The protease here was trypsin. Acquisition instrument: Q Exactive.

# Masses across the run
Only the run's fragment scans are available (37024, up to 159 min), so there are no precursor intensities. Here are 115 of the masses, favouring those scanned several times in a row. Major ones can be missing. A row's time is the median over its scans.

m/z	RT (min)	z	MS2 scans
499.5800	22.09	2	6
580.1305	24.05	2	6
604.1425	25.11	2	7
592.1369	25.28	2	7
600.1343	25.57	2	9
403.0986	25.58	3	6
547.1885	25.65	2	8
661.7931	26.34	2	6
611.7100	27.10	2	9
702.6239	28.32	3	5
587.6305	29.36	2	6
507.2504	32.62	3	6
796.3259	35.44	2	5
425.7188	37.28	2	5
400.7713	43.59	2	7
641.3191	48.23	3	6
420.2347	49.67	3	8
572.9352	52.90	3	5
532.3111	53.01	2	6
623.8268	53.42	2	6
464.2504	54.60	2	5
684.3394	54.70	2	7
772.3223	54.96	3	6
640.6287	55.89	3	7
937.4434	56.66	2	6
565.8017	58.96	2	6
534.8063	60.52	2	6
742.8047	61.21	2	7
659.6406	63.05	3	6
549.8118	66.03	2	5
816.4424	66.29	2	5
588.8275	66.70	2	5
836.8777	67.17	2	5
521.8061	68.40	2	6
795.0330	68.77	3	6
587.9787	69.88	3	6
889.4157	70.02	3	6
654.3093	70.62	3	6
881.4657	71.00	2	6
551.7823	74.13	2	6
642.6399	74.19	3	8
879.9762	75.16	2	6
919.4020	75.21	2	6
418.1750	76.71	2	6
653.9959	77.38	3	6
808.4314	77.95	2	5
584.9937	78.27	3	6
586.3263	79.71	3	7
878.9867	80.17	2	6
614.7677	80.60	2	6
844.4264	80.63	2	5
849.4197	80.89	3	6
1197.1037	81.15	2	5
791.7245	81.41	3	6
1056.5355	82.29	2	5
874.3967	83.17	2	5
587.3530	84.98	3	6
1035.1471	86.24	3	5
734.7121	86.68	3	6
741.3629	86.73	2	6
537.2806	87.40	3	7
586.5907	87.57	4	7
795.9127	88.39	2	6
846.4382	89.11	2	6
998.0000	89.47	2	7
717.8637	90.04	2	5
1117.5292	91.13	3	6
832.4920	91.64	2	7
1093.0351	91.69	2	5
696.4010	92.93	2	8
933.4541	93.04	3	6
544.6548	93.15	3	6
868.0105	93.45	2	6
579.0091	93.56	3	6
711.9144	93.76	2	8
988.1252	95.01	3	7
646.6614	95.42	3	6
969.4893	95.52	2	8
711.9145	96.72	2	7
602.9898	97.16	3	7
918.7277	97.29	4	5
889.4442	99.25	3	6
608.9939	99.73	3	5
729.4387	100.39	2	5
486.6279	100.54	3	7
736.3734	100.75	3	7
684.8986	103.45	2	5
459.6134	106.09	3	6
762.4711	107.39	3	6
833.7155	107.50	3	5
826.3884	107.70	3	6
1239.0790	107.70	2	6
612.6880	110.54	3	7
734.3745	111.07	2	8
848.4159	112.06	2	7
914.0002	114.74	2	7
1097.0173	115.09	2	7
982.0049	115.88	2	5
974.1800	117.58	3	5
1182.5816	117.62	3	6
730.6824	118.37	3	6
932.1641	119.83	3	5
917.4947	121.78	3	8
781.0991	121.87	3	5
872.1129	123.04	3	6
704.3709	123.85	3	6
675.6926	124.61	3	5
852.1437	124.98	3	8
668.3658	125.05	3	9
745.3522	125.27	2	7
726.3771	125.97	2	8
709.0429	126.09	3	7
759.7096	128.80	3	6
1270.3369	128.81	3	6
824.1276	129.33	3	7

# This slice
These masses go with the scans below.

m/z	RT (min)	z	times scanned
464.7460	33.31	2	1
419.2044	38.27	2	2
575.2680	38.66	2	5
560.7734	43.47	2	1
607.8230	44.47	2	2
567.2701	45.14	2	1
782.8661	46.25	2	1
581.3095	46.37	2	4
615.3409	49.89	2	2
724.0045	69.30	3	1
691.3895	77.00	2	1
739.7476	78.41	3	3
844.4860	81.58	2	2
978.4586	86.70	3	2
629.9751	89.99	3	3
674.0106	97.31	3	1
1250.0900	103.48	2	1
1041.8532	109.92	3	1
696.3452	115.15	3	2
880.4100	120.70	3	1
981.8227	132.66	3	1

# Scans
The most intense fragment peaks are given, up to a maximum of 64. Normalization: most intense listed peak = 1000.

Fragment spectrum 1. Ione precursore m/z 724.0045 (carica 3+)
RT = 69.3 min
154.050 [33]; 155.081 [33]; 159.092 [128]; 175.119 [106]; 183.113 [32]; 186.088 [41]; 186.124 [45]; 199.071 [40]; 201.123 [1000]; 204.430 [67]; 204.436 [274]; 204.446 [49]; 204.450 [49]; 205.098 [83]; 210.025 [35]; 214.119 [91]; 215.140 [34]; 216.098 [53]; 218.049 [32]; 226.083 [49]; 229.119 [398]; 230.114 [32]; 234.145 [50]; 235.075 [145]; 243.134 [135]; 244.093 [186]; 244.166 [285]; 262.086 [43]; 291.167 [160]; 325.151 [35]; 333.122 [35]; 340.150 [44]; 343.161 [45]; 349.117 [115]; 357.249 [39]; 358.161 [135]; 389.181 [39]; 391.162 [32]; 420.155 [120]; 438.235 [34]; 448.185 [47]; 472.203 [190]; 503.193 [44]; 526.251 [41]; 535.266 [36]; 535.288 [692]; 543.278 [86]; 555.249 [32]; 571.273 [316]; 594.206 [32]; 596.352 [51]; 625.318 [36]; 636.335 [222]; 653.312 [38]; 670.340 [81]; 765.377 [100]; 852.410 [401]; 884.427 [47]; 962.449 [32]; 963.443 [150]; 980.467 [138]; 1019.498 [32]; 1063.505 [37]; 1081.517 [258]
Assignments: y2 at 234.15, y3 at 291.17, y4 at 438.24, y5 at 535.29, y6 at 636.34, y7 at 765.38, y8 at 852.41, y9 at 980.47, y10 at 1081.52, b2 at 229.12, b3 at 358.16, b4 at 472.20, b5 at 571.27, b6 at 670.34, y9-H2O at 962.45, y9-NH3 at 963.44, y10-H2O at 1063.51, b3-H2O at 340.15, b6-NH3 at 653.31, a2 at 201.12, a5 at 543.28, internal NA at 186.09, internal NV-CO at 186.12, internal FG at 205.10, internal NV at 214.12, internal LE-CO at 215.14, internal QS at 216.10, internal EN-H2O at 226.08, internal TQ at 230.11, internal SM[Oxidation] at 235.08, internal LE at 243.13, internal EN at 244.09, internal M[Oxidation]N at 262.09, internal ENV-H2O at 325.15, internal M[Oxidation]NA at 333.12, internal ENV at 343.16, internal SM[Oxidation]N at 349.12, internal PFGS at 389.18, internal SM[Oxidation]NA at 420.16, internal VSM[Oxidation]N at 448.19
Top candidate: DLENVVSM[Oxidation]NATQSETPFGSK
Certainty: firm, 99%
Competing matches: n/a

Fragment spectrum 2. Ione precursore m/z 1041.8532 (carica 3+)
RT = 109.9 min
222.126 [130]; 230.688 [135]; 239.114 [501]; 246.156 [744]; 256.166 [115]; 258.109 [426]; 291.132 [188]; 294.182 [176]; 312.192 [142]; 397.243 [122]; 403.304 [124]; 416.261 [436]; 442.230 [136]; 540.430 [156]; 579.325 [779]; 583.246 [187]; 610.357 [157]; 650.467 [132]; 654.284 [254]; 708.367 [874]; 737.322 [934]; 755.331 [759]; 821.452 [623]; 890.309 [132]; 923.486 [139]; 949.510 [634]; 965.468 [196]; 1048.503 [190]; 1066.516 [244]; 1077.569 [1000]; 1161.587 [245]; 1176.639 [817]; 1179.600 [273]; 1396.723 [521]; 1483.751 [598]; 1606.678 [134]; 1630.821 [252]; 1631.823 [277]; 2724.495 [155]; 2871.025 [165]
Assignments: y2 at 246.16, y4 at 416.26, y5 at 579.33, y6 at 708.37, y7 at 821.45, y8 at 949.51, y9 at 1077.57, y10 at 1176.64, y12 at 1396.72, y13 at 1483.75, y14 at 1630.82, b2 at 239.11, b5 at 583.25, b6 at 654.28, b7 at 755.33, b9 at 965.47, b10 at 1066.52, b11 at 1179.60, b7-H2O at 737.32, b10-H2O at 1048.50, b11-H2O at 1161.59, internal QE at 258.11, internal TPI-H2O at 294.18, internal TPI at 312.19, internal PITLGQ at 610.36, y14 M+1 at 1631.82
Top candidate: THTQDATPITLGQEFSGYVQQIEYGIAR
Certainty: firm, 99%
Competing matches: n/a

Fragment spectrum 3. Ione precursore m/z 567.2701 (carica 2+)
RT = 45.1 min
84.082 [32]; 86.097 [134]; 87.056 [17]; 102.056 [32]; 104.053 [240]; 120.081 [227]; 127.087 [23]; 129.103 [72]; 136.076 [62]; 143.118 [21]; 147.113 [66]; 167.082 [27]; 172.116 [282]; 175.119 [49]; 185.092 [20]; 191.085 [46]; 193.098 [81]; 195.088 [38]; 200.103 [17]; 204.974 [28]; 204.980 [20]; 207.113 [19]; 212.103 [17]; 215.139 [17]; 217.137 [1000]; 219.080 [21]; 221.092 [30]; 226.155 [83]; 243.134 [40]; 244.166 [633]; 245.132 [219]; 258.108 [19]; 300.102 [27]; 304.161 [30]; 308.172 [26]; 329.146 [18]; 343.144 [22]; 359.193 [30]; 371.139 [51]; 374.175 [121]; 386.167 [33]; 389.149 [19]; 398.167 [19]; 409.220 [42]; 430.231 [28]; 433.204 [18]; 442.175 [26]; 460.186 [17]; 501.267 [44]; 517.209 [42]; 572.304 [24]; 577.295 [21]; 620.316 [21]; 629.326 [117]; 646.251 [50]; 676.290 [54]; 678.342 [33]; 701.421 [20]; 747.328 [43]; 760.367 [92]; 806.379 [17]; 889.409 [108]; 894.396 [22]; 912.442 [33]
Assignments: y1 at 147.11, y2 at 244.17, y3 at 359.19, y4 at 430.23, y5 at 501.27, y6 at 572.30, y7 at 629.33, y8 at 760.37, y9 at 889.41, b2 at 245.13, b3 at 374.18, y1-H2O at 129.10, y2-H2O at 226.16, a2 at 217.14, internal GAA at 200.10, internal IE-CO at 215.14, internal IE at 243.13, internal AAD at 258.11, internal AAAD at 329.15, internal EMGA at 389.15, immonium K-NH3 at 84.08, immonium L/I at 86.10, immonium E at 102.06, immonium M at 104.05
Top candidate: MIEMGAAADPK
Certainty: firm, 99%
Competing matches: n/a

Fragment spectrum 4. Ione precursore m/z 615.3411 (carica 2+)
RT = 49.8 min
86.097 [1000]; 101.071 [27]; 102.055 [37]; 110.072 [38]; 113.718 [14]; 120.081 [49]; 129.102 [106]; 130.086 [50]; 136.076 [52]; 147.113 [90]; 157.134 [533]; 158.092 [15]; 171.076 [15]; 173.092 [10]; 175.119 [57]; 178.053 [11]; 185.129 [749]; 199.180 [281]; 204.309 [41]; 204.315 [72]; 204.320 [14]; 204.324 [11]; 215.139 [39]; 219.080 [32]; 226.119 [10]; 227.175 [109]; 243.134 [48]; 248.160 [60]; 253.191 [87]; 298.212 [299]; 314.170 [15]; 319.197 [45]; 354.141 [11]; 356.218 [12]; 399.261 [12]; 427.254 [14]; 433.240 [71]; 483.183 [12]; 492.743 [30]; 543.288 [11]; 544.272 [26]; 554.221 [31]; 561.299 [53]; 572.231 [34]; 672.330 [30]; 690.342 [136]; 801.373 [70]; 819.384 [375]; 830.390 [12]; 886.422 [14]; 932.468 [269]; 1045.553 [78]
Assignments: y1 at 147.11, y2 at 248.16, y3 at 319.20, y4 at 433.24, y5 at 561.30, y6 at 690.34, y7 at 819.38, y8 at 932.47, y9 at 1045.55, b2 at 185.13, b3 at 298.21, y1-H2O at 129.10, y1-NH3 at 130.09, y5-H2O at 543.29, y5-NH3 at 544.27, y6-H2O at 672.33, y7-H2O at 801.37, a2 at 157.13, internal AT at 173.09, internal LL-CO at 199.18, internal IE-CO at 215.14, internal LL at 227.18, internal IE at 243.13, internal LIE at 356.22, immonium L/I at 86.10, immonium Q at 101.07, immonium E at 102.06
Top candidate: ALLIEEQNATK
Certainty: firm, 99%
Competing matches: n/a

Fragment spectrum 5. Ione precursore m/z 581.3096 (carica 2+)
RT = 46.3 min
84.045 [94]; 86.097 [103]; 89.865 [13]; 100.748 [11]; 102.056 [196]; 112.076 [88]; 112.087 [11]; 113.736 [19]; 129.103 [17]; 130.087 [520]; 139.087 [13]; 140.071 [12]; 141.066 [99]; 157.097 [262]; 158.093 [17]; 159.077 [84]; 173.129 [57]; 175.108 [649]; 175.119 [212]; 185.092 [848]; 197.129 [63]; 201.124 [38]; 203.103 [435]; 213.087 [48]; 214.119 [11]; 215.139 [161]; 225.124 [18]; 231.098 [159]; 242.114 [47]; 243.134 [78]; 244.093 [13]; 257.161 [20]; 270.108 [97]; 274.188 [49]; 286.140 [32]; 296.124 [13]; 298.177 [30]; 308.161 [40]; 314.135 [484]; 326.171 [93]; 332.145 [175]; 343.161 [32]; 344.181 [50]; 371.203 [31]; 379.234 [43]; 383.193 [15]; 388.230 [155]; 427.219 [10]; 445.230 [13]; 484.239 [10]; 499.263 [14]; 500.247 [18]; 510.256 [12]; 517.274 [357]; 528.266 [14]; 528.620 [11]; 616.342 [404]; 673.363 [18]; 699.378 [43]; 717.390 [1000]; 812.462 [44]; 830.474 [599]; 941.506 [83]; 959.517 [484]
Assignments: y1 at 175.12, y2 at 274.19, y3 at 388.23, y4 at 517.27, y5 at 616.34, y6 at 717.39, y7 at 830.47, y8 at 959.52, b2 at 203.10, b3 at 332.15, b4 at 445.23, y1-NH3 at 158.09, y2-NH3 at 257.16, y3-NH3 at 371.20, y4-H2O at 499.26, y4-NH3 at 500.25, y6-H2O at 699.38, y7-H2O at 812.46, y8-H2O at 941.51, b2-H2O at 185.09, b3-H2O at 314.14, b4-H2O at 427.22, b5-H2O at 528.27, a2 at 175.11, internal TV-CO at 173.13, internal LT-H2O at 197.13, internal TV at 201.12, internal TE-H2O at 213.09, internal NV at 214.12, internal LT at 215.14, internal EL-H2O at 225.12, internal TE at 231.10, internal EL at 243.13, internal EN at 244.09, internal TEL-H2O at 326.17, internal VEN at 343.16, internal TEL at 344.18, immonium E-H2O at 84.05, immonium L/I at 86.10, immonium E at 102.06, immonium R-NH3 at 112.09
Top candidate: TTELTVENVR
Certainty: firm, 99%
Competing matches: n/a

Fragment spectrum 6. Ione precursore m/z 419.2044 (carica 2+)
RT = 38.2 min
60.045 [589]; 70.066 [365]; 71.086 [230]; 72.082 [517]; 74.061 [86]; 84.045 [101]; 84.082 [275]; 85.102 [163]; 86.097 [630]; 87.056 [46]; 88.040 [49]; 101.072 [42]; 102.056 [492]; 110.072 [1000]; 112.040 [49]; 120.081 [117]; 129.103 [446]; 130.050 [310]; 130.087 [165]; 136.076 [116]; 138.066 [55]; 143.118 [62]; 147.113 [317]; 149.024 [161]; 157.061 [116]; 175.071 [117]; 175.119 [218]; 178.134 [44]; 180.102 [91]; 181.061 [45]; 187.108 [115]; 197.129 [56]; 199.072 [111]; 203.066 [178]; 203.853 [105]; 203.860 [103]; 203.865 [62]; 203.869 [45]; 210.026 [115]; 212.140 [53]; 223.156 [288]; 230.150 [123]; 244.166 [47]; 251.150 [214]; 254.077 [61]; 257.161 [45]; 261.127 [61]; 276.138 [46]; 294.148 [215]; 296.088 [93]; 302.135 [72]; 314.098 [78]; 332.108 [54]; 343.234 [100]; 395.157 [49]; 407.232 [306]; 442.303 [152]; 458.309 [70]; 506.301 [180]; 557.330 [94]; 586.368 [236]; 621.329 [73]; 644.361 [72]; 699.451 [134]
Assignments: y1 at 147.11, y2 at 294.15, y3 at 407.23, y4 at 506.30, y5 at 621.33, b1 at 130.05, b3 at 332.11, y1-H2O at 129.10, y1-NH3 at 130.09, y2-CH4SO at 230.15, y2-H2O at 276.14, y3-CH4SO at 343.23, y4-CH4SO at 442.30, y5-CH4SO at 557.33, y6-CH4SO at 644.36, b2-H2O at 199.07, b3-H2O at 314.10, a1 at 102.06, internal SDV at 302.14, immonium S at 60.05, immonium V at 72.08, immonium K-NH3 at 84.08, immonium L/I at 86.10, immonium D at 88.04
Top candidate: [Acetyl]-SSDVLM[Oxidation]K
Certainty: firm, 99%
Competing matches: n/a

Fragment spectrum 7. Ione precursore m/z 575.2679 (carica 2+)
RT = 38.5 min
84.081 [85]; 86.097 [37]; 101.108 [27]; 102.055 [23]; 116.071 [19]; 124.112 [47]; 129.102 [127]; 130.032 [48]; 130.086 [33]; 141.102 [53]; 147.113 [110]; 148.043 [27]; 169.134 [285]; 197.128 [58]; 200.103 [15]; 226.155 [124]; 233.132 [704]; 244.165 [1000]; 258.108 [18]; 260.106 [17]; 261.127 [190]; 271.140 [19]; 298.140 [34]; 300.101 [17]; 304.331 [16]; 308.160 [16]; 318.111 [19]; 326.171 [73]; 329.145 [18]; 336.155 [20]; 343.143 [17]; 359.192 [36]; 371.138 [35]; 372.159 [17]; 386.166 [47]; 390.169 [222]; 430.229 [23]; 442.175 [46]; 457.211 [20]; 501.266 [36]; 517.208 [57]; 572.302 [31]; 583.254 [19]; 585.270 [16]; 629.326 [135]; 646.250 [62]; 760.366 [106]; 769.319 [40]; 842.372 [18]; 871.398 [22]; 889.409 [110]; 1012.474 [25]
Relative to scan 3, the neutral mass is about 16.00 Da heavier. The peaks in common include scan 3's y2, y3, y4, y5, y6, y7, y8 and y9. Moved by the same mass: that scan's b2 to 261.13, b3 to 390.17.
Assignments: y1 at 147.11, y2 at 244.17, y3 at 359.19, y4 at 430.23, y5 at 501.27, y6 at 572.30, y7 at 629.33, y8 at 760.37, y9 at 889.41, b2 at 261.13, b3 at 390.17, y1-H2O at 129.10, y1-NH3 at 130.09, y2-H2O at 226.16, y9-H2O at 871.40, b2-CH4SO at 197.13, b3-CH4SO at 326.17, b3-H2O at 372.16, b4-CH4SO at 457.21, b6-CH4SO at 585.27, b9-CH4SO at 842.37, a2 at 233.13, internal GAA at 200.10, internal AAD at 258.11, internal MGA at 260.11, internal GAAA at 271.14, internal EMG-H2O at 300.10, internal EMG at 318.11, internal AAAD at 329.15, immonium K-NH3 at 84.08, immonium L/I at 86.10, immonium K at 101.11, immonium E at 102.06
Top candidate: M[Oxidation]IEMGAAADPK
Certainty: firm, 99%
Competing matches: n/a

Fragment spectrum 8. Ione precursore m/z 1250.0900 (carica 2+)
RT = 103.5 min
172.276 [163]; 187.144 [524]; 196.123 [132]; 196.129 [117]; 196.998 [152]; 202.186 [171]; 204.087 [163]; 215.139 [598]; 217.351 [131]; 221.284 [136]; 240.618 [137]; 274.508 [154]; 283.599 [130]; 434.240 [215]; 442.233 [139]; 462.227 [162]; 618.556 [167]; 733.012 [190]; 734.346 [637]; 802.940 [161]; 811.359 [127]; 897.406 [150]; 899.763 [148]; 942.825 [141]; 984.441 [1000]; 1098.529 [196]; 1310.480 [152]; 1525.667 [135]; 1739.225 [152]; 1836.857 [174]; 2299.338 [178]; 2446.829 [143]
Assignments: y3 at 434.24, y6 at 734.35, y7 at 897.41, y8 at 984.44, y14 at 1836.86, b2 at 215.14, a2 at 187.14
Top candidate: TILSSC[Carbamidomethyl]WYLNYISYGQDWTK via the M+1 peak
Certainty: good, 90%
Competing matches: n/a

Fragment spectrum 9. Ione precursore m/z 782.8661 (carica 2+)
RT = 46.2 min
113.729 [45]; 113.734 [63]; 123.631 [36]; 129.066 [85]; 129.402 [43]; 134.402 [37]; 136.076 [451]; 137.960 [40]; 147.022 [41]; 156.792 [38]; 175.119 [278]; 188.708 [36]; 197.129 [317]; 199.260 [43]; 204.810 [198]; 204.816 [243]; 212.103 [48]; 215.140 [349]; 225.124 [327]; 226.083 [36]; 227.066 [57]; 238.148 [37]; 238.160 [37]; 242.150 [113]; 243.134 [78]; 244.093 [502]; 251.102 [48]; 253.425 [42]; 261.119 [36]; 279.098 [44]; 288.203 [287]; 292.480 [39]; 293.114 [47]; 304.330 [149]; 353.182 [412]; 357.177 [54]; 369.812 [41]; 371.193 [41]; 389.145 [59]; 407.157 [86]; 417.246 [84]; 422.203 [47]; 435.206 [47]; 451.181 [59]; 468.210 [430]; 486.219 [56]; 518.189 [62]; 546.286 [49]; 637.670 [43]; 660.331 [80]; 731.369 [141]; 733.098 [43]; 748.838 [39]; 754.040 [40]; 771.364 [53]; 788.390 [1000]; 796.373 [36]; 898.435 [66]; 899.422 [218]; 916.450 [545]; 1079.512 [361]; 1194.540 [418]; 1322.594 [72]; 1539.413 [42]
Assignments: y1 at 175.12, y2 at 288.20, y3 at 417.25, y4 at 546.29, y5 at 660.33, y6 at 731.37, y7 at 788.39, y8 at 916.45, y9 at 1079.51, y10 at 1194.54, y11 at 1322.59, b2 at 243.13, b3 at 371.19, b4 at 486.22, y7-NH3 at 771.36, y8-H2O at 898.44, y8-NH3 at 899.42, b2-H2O at 225.12, b3-H2O at 353.18, b4-H2O at 468.21, a2 at 215.14, internal GA at 129.07, internal LQ at 242.15, internal QD at 244.09, internal DY-CO at 251.10, internal DY at 279.10, internal LQD at 357.18, internal QDY at 407.16, immonium Y at 136.08
Top candidate: ELQDYQGANEEIR
Certainty: firm, 99%
Competing matches: n/a

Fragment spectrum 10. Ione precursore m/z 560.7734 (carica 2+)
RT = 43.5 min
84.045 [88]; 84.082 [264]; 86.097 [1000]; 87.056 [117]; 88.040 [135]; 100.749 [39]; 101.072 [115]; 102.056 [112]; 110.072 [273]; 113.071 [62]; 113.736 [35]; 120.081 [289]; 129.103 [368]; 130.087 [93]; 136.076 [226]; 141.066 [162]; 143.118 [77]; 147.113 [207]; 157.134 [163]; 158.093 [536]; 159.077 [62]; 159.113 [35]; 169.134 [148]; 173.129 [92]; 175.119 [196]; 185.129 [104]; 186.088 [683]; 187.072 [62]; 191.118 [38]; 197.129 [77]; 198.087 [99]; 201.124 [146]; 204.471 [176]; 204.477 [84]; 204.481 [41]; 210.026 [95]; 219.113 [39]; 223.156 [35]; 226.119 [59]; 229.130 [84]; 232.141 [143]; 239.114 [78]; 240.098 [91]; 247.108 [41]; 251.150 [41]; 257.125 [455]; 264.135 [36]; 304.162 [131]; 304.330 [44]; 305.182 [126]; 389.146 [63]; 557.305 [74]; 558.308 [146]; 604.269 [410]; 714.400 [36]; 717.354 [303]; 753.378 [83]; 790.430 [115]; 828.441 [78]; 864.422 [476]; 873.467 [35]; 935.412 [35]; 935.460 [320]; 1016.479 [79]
Assignments: y1 at 175.12, y2 at 304.16, y5 at 604.27, y6 at 717.35, y7 at 864.42, y8 at 935.46, b2 at 186.09, b3 at 257.13, b3-H2O at 239.11, b3-NH3 at 240.10, a1 at 87.06, a2 at 158.09, a3 at 229.13, internal AF-CO at 191.12, internal AF at 219.11, immonium E-H2O at 84.05, immonium L/I at 86.10, immonium E at 102.06, immonium F at 120.08
Top candidate: NAAFLGNEER
Certainty: firm, 99%
Competing matches: n/a

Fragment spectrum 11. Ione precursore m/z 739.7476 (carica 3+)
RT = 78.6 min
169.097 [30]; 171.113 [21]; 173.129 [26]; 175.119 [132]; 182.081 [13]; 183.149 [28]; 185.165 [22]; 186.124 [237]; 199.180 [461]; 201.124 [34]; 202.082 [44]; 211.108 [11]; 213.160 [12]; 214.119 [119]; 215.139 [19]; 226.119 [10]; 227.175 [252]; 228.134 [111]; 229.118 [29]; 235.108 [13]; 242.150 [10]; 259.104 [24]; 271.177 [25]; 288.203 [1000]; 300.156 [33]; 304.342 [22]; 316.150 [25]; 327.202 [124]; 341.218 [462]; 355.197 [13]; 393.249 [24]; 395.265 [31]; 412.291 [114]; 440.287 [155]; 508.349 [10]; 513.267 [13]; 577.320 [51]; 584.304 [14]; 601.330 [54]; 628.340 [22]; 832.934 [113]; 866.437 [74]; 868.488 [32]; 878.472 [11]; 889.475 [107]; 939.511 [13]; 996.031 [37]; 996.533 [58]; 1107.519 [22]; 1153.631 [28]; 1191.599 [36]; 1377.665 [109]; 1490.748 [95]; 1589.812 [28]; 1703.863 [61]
Assignments: y1 at 175.12, y2 at 288.20, y5 at 601.33, y8 at 868.49, y10 at 1153.63, y10^2+ at 577.32, y15^2+ at 832.93, y16^2+ at 889.48, y18^2+ at 996.03, b2 at 227.18, b3 at 341.22, b4 at 440.29, y2-NH3 at 271.18, y5-NH3 at 584.30, a2 at 199.18, a4 at 412.29, internal IG at 171.11, internal VI-CO at 185.17, internal NV-CO at 186.12, internal ID-CO at 201.12, internal VI at 213.16, internal NV at 214.12, internal IN at 228.13, internal ID at 229.12, internal IGE at 300.16, internal INV at 327.20, y18^2+ M+1 at 996.53
Top candidate: IINVIGEPIDERGPIPTDLR
Certainty: good, 90%
Competing matches: n/a

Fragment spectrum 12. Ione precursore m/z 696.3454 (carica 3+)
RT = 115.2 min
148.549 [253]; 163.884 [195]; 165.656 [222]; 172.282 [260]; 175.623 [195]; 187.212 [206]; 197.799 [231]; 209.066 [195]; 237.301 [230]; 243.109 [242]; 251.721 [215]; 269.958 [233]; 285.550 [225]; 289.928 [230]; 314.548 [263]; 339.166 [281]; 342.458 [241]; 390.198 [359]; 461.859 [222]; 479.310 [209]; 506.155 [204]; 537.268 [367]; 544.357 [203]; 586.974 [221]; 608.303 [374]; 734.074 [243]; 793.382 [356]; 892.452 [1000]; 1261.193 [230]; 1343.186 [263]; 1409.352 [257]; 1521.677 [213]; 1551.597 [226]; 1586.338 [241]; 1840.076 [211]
Assignments: y4 at 390.20, y5 at 537.27, y6 at 608.30, y8 at 793.38, y9 at 892.45, b2 at 243.11, b3-NH3 at 339.17
Top candidate: QNLASSFVNSFVNAAFGADK
Certainty: good, 90%
Competing matches: n/a

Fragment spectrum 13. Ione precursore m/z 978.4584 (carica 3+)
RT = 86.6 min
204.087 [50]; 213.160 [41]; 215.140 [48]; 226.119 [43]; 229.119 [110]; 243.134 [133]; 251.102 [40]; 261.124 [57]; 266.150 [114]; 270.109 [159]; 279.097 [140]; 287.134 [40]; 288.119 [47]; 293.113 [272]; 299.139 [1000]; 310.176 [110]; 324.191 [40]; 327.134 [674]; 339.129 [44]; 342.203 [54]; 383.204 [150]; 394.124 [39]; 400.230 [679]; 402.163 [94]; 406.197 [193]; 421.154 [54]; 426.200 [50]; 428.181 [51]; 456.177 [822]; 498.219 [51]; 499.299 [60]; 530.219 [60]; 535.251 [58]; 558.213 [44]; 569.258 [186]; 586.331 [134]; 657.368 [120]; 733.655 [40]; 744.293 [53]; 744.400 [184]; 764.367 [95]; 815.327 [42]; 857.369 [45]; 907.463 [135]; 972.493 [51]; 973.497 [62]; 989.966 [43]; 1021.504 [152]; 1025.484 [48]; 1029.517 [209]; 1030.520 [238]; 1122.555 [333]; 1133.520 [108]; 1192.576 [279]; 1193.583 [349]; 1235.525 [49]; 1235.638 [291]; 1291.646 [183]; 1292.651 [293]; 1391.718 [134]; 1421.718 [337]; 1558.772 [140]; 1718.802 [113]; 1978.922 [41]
Assignments: y3 at 400.23, y4 at 499.30, y5 at 586.33, y6 at 657.37, y7 at 744.40, y8 at 907.46, y9 at 1021.50, y10 at 1122.56, y11 at 1235.64, y12 at 1421.72, y13 at 1558.77, y14 at 1718.80, y16 at 1978.92, y16^2+ at 989.97, y17^2+ at 1025.48, y19^2+ at 1133.52, b2 at 327.13, b3 at 456.18, b4 at 569.26, y3-NH3 at 383.20, a2 at 299.14, a3 at 428.18, internal LV at 213.16, internal LT at 215.14, internal PQ at 226.12, internal EL at 243.13, internal YS at 251.10, internal PY at 261.12, internal SEA-H2O at 270.11, internal SEA at 288.12, internal YE at 293.11, internal ELV-H2O at 324.19, internal ELV at 342.20, internal YEL at 406.20, internal PYC[Carbamidomethyl] at 421.15, internal PYC[Carbamidomethyl]H at 558.21, internal PYC[Carbamidomethyl]HW at 744.29
Top candidate: YYELVSEAPYC[Carbamidomethyl]HWLTNYSASVPQR
Certainty: firm, 99%
Competing matches: n/a

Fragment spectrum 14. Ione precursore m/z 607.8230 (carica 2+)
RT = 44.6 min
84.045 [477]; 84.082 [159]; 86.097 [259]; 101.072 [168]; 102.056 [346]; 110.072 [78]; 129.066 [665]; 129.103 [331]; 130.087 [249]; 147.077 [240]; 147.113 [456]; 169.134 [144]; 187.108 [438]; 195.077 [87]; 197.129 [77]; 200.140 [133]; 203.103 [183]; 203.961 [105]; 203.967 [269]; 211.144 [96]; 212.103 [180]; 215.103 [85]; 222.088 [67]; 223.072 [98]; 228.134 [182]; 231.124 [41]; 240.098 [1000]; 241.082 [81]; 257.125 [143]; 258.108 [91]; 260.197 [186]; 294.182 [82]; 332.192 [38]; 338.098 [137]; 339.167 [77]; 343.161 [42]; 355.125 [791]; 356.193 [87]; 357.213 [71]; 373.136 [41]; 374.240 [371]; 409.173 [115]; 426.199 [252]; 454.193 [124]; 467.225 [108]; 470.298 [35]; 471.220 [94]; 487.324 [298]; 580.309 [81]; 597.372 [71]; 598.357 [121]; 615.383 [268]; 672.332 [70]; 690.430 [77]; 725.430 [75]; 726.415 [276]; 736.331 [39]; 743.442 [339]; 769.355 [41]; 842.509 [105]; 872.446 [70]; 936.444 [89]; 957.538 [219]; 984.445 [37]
Assignments: y1 at 147.11, y2 at 260.20, y3 at 374.24, y4 at 487.32, y5 at 615.38, y6 at 743.44, y7 at 842.51, y8 at 957.54, b2 at 258.11, b3 at 373.14, y1-H2O at 129.10, y1-NH3 at 130.09, y3-NH3 at 357.21, y4-NH3 at 470.30, y5-NH3 at 598.36, y6-NH3 at 726.42, b2-H2O at 240.10, b2-NH3 at 241.08, b3-H2O at 355.13, b4-H2O at 454.19, a1 at 102.06, internal DV-CO at 187.11, internal VQ-CO at 200.14, internal DV at 215.10, internal VQ at 228.13, internal QQ at 257.13, internal QDV at 343.16, internal VQQ at 356.19, internal QDVQ at 471.22, immonium E-H2O at 84.05, immonium K-NH3 at 84.08, immonium L/I at 86.10, immonium Q at 101.07
Top candidate: EQDVQQLNIK
Certainty: firm, 99%
Competing matches: n/a

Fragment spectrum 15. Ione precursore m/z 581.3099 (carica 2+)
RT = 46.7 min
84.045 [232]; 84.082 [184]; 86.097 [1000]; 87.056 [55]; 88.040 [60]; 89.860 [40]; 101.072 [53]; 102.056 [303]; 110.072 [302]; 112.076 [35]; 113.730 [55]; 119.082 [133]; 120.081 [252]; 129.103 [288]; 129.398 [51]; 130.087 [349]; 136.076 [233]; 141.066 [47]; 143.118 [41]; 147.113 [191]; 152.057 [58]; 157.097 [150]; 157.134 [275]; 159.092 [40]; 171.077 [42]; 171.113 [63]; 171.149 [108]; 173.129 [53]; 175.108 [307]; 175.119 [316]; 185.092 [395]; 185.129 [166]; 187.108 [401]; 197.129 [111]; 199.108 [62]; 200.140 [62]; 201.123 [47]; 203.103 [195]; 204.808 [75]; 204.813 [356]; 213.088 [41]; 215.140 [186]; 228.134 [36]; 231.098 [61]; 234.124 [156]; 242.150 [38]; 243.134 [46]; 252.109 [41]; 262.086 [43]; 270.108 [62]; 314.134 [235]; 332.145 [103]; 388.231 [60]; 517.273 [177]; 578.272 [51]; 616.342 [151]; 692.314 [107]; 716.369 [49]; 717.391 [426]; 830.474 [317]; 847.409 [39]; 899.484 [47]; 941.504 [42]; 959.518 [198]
Same precursor as scan 5 and at about the same time. The peaks in common include scan 5's b3, y1, y3, y4, y5, y6, y7 and y8.
Assignments: y1 at 175.12, y3 at 388.23, y4 at 517.27, y5 at 616.34, y6 at 717.39, y7 at 830.47, y8 at 959.52, b2 at 203.10, b3 at 332.15, y8-H2O at 941.50, b2-H2O at 185.09, b3-H2O at 314.13, a2 at 175.11, immonium E-H2O at 84.05, immonium L/I at 86.10, immonium N at 87.06, immonium E at 102.06
Top candidate: TTELTVENVR
Certainty: firm, 99%
Competing matches: n/a

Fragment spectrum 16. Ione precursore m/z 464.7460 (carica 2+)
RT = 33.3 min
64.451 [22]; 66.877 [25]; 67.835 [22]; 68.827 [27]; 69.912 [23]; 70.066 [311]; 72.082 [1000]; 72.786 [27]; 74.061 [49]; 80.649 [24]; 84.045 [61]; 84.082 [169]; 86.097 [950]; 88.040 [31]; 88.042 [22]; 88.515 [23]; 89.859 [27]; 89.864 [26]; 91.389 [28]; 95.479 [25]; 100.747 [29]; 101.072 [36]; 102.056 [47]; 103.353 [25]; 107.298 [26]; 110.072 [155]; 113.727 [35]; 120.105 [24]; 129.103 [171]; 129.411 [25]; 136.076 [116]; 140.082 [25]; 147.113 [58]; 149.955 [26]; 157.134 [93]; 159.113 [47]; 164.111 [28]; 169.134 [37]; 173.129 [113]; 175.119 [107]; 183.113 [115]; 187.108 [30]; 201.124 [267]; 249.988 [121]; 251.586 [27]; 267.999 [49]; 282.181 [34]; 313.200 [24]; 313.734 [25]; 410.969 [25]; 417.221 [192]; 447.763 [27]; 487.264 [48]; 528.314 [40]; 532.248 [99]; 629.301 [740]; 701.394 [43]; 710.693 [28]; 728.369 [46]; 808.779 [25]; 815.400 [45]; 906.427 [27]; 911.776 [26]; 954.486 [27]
Assignments: y1 at 175.12, y3 at 417.22, y4 at 532.25, y5 at 629.30, y6 at 728.37, y7 at 815.40, b2 at 201.12, b2-H2O at 183.11, b3-H2O at 282.18, a2 at 173.13, internal SV-CO at 159.11, internal SV at 187.11, immonium P at 70.07, immonium V at 72.08, immonium Q-NH3 at 84.05, immonium L/I at 86.10, immonium D at 88.04, immonium Q at 101.07
Top candidate: LSVPDNQR
Certainty: firm, 99%
Competing matches: n/a

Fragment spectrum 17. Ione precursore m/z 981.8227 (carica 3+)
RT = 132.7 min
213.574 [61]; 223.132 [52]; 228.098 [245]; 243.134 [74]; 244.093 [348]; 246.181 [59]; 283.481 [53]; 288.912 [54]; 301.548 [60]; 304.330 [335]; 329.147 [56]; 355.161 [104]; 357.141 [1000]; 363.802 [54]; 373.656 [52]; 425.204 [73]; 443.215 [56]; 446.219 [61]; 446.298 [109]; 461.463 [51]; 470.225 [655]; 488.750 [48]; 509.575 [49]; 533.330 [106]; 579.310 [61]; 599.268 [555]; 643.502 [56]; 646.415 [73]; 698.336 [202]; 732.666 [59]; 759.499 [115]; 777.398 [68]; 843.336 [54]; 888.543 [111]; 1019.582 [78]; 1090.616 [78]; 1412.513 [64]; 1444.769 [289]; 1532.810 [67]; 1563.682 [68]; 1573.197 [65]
Assignments: y2 at 246.18, y4 at 446.30, y5 at 533.33, y6 at 646.42, y7 at 759.50, y8 at 888.54, y9 at 1019.58, y10 at 1090.62, y13 at 1444.77, b2 at 228.10, b3 at 357.14, b4 at 470.23, b5 at 599.27, b6 at 698.34, a3 at 329.15, internal EL at 243.13, internal NE at 244.09, internal PEQ at 355.16, internal AEEL at 443.22
Top candidate: [Acetyl]-ANELEVAEELANSSPEQAMELLSSIVK
Certainty: firm, 99%
Competing matches: n/a

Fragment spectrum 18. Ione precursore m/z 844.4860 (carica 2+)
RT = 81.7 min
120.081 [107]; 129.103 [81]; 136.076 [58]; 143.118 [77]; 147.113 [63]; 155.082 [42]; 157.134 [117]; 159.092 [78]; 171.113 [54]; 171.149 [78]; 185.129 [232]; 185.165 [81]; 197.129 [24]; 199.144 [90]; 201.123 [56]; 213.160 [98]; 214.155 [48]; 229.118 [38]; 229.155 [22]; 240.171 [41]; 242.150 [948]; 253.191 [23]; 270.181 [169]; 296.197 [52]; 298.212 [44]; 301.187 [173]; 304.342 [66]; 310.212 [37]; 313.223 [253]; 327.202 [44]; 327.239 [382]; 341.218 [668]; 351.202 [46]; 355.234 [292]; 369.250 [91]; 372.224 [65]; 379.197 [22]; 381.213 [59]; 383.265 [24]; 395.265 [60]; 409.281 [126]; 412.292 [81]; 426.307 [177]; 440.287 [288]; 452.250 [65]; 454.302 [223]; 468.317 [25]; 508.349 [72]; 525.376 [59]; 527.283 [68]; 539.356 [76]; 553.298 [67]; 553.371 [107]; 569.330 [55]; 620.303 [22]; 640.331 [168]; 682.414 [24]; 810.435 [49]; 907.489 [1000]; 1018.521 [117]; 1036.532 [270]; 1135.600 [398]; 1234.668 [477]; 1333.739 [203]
Assignments: y1 at 147.11, y3 at 381.21, y4 at 452.25, y5 at 553.30, y6 at 640.33, y8 at 810.44, y9 at 907.49, y10 at 1036.53, y11 at 1135.60, y12 at 1234.67, y13 at 1333.74, b2 at 185.13, b3 at 242.15, b4 at 355.23, b5 at 454.30, b6 at 553.37, y1-H2O at 129.10, y10-H2O at 1018.52, a2 at 157.13, a3 at 214.16, a4 at 327.24, a5 at 426.31, a6 at 525.38, internal GL-CO at 143.12, internal PG at 155.08, internal GL at 171.11, internal VV-CO at 171.15, internal LV-CO at 185.17, internal VV at 199.14, internal IS at 201.12, internal LV at 213.16, internal VE at 229.12, internal GLV at 270.18, internal VVV at 298.21, internal AGLV at 341.22, internal GLVV at 369.25, internal PGISTA at 527.28, immonium F at 120.08
Top candidate: IAGLVVVEPGISTASFK
Certainty: firm, 99%
Competing matches: n/a

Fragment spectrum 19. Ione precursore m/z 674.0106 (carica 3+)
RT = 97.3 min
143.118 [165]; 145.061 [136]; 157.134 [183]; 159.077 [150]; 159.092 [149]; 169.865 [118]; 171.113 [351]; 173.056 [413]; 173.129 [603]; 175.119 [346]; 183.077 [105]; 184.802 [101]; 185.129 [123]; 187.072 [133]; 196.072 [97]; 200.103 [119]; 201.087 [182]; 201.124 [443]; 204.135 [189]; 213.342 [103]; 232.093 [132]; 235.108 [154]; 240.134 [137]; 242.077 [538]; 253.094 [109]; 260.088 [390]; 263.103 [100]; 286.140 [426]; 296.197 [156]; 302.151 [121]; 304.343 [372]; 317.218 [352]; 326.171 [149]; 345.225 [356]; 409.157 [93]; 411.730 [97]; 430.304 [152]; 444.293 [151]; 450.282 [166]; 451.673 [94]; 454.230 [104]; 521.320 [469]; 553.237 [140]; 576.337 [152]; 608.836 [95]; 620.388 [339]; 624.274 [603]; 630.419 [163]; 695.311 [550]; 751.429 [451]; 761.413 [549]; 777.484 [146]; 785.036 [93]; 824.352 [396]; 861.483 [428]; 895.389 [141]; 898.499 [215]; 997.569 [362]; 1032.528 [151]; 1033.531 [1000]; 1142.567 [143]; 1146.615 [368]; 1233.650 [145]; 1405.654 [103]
Assignments: y2 at 204.14, y3 at 317.22, y4 at 430.30, y6 at 630.42, y7 at 777.48, y9 at 997.57, b2 at 253.09, b6 at 553.24, b7 at 624.27, b8 at 695.31, b9 at 824.35, b10 at 895.39
Top candidate: DHGATAAAEAQGYFLSILGK
Certainty: firm, 99%
Competing matches: n/a

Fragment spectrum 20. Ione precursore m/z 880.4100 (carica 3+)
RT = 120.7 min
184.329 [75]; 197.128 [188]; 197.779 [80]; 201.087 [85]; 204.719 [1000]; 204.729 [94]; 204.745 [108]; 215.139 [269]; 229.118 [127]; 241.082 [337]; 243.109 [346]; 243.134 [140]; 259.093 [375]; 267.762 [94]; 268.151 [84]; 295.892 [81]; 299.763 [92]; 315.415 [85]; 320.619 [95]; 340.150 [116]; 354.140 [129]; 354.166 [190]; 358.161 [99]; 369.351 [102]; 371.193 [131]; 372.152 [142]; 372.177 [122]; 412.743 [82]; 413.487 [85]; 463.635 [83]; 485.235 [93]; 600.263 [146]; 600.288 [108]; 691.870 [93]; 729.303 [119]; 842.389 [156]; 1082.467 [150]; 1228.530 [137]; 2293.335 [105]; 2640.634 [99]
Assignments: y2 at 243.11, y3 at 372.15, y4 at 485.24, y5 at 600.26, y6 at 729.30, y7 at 842.39, y10 at 1228.53, b2 at 243.13, b3 at 372.18, b5 at 600.29, y3-H2O at 354.14, y9-NH3 at 1082.47, b3-H2O at 354.17, a2 at 215.14, internal EEV-H2O at 340.15, internal EEV at 358.16, internal LQE at 371.19
Top candidate: EIEEVEAQLQELEQELEDLESH
Certainty: good, 90%
Competing matches: n/a

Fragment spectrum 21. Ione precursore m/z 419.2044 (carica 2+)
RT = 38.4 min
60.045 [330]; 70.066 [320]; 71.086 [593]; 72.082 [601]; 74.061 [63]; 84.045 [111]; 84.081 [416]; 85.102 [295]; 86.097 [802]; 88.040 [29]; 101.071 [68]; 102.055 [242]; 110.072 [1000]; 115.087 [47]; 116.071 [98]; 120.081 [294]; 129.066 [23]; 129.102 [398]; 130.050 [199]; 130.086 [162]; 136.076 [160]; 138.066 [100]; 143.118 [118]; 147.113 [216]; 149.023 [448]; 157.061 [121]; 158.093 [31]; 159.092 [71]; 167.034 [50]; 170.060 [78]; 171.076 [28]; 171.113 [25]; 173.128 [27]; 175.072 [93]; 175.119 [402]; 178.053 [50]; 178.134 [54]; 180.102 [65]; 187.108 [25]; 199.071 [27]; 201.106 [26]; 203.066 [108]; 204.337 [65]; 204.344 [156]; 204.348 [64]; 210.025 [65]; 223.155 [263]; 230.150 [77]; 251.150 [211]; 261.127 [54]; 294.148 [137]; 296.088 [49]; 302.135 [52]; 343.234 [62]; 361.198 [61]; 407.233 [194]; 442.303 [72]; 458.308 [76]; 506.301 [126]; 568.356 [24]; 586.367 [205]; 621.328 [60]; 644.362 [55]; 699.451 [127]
The same precursor as scan 6 and at about the same time. Recurring here: scan 6's b1, y1, y2, y3, y4 and y5.
Assignments: y1 at 147.11, y2 at 294.15, y3 at 407.23, y4 at 506.30, y5 at 621.33, b1 at 130.05, y1-H2O at 129.10, y1-NH3 at 130.09, y2-CH4SO at 230.15, y3-CH4SO at 343.23, y4-CH4SO at 442.30, y6-CH4SO at 644.36, b2-H2O at 199.07, a1 at 102.06, internal SDV at 302.14, immonium S at 60.05, immonium V at 72.08, immonium K-NH3 at 84.08, immonium L/I at 86.10, immonium D at 88.04
Top candidate: [Acetyl]-SSDVLM[Oxidation]K
Certainty: firm, 99%
Competing matches: n/a

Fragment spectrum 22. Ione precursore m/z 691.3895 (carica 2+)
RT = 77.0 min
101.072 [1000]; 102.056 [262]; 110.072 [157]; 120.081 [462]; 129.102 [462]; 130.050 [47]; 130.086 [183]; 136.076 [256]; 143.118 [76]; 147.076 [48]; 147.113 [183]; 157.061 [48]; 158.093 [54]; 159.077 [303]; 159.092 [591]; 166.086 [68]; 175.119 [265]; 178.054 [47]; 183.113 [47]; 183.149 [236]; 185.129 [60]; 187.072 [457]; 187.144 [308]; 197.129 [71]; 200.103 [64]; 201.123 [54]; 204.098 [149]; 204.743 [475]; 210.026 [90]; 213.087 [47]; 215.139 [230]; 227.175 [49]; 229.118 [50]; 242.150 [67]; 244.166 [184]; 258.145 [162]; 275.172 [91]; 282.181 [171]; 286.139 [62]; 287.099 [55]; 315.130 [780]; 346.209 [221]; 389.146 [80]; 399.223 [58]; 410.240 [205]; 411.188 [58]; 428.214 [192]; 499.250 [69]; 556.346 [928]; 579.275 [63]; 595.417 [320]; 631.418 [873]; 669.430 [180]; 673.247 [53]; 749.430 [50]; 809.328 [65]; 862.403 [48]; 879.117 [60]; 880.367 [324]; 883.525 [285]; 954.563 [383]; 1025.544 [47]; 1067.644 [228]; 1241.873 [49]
Assignments: y1 at 147.11, y2 at 275.17, y3 at 346.21, y5 at 556.35, y6 at 669.43, y8 at 883.53, y9 at 954.56, y10 at 1067.64, b2 at 187.07, b3 at 315.13, b4 at 428.21, b5 at 499.25, y1-H2O at 129.10, y1-NH3 at 130.09, y2-NH3 at 258.15, b4-NH3 at 411.19, a2 at 159.08, internal PLA at 282.18, internal ADV at 286.14, internal LADV at 399.22, internal PLAQ at 410.24, immonium Q at 101.07
Top candidate: DAQLADVLPLAQK
Certainty: firm, 99%
Competing matches: n/a

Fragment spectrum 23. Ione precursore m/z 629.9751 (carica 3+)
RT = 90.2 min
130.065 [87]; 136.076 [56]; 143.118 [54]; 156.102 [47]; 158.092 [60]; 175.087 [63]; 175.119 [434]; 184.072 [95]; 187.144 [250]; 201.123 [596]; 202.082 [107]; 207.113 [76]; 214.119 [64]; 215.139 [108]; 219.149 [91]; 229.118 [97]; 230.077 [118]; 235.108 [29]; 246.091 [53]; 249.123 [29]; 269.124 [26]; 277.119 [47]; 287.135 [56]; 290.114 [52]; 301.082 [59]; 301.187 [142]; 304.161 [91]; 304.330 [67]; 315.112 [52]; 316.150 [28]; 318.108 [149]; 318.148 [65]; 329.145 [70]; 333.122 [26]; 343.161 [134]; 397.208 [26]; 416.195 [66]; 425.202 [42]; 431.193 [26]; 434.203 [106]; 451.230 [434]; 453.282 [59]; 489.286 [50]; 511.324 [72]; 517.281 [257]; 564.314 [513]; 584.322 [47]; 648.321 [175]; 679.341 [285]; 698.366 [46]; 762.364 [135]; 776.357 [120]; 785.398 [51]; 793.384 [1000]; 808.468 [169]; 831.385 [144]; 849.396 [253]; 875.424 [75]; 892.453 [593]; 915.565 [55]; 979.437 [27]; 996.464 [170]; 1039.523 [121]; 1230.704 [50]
Assignments: y1 at 175.12, y2 at 304.16, y3 at 451.23, y4 at 564.31, y5 at 679.34, y6 at 793.38, y7 at 892.45, y8 at 1039.52, b5 at 517.28, b6 at 648.32, b7 at 762.36, b8 at 849.40, b8^2+ at 425.20, b9 at 996.46, y1-NH3 at 158.09, y2-NH3 at 287.14, y3-NH3 at 434.20, y6-NH3 at 776.36, y7-NH3 at 875.42, b5-CH4SO at 453.28, b6-CH4SO at 584.32, b6-NH3^2+ at 316.15, b7-CH4SO at 698.37, b8-CH4SO at 785.40, b8-H2O at 831.39, b8-H2O^2+ at 416.20, b9-NH3 at 979.44, a5 at 489.29, internal NS-H2O at 184.07, internal DI-CO at 201.12, internal NS at 202.08, internal SF-CO at 207.11, internal VN at 214.12, internal DI at 229.12, internal ND at 230.08, internal SF at 235.11, internal MN at 246.09, internal FE-CO at 249.12, internal FE at 277.12, internal MNS-H2O at 315.11, internal M[Oxidation]GI at 318.15, internal VND at 329.15, internal MNS at 333.12, internal NDI at 343.16
Top candidate: KAM[Oxidation]GIMNSFVNDIFER
Certainty: firm, 98%
Competing matches: n/a

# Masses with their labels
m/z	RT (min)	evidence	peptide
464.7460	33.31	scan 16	LSVPDNQR
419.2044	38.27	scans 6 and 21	[Acetyl]-SSDVLM[Oxidation]K
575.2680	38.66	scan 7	M[Oxidation]IEMGAAADPK
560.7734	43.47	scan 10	NAAFLGNEER
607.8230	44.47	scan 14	EQDVQQLNIK
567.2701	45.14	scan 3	MIEMGAAADPK
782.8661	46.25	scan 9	ELQDYQGANEEIR
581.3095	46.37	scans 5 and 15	TTELTVENVR
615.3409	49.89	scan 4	ALLIEEQNATK
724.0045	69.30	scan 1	DLENVVSM[Oxidation]NATQSETPFGSK
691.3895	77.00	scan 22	DAQLADVLPLAQK
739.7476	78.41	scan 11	IINVIGEPIDERGPIPTDLR
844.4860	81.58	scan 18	IAGLVVVEPGISTASFK
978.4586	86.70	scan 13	YYELVSEAPYC[Carbamidomethyl]HWLTNYSASVPQR
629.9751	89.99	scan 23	KAM[Oxidation]GIMNSFVNDIFER
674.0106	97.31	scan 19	DHGATAAAEAQGYFLSILGK
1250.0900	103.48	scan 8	TILSSC[Carbamidomethyl]WYLNYISYGQDWTK via the M+1 peak
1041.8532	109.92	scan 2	THTQDATPITLGQEFSGYVQQIEYGIAR
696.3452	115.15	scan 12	QNLASSFVNSFVNAAFGADK
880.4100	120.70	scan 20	EIEEVEAQLQELEQELEDLESH
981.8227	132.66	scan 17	[Acetyl]-ANELEVAEELANSSPEQAMELLSSIVK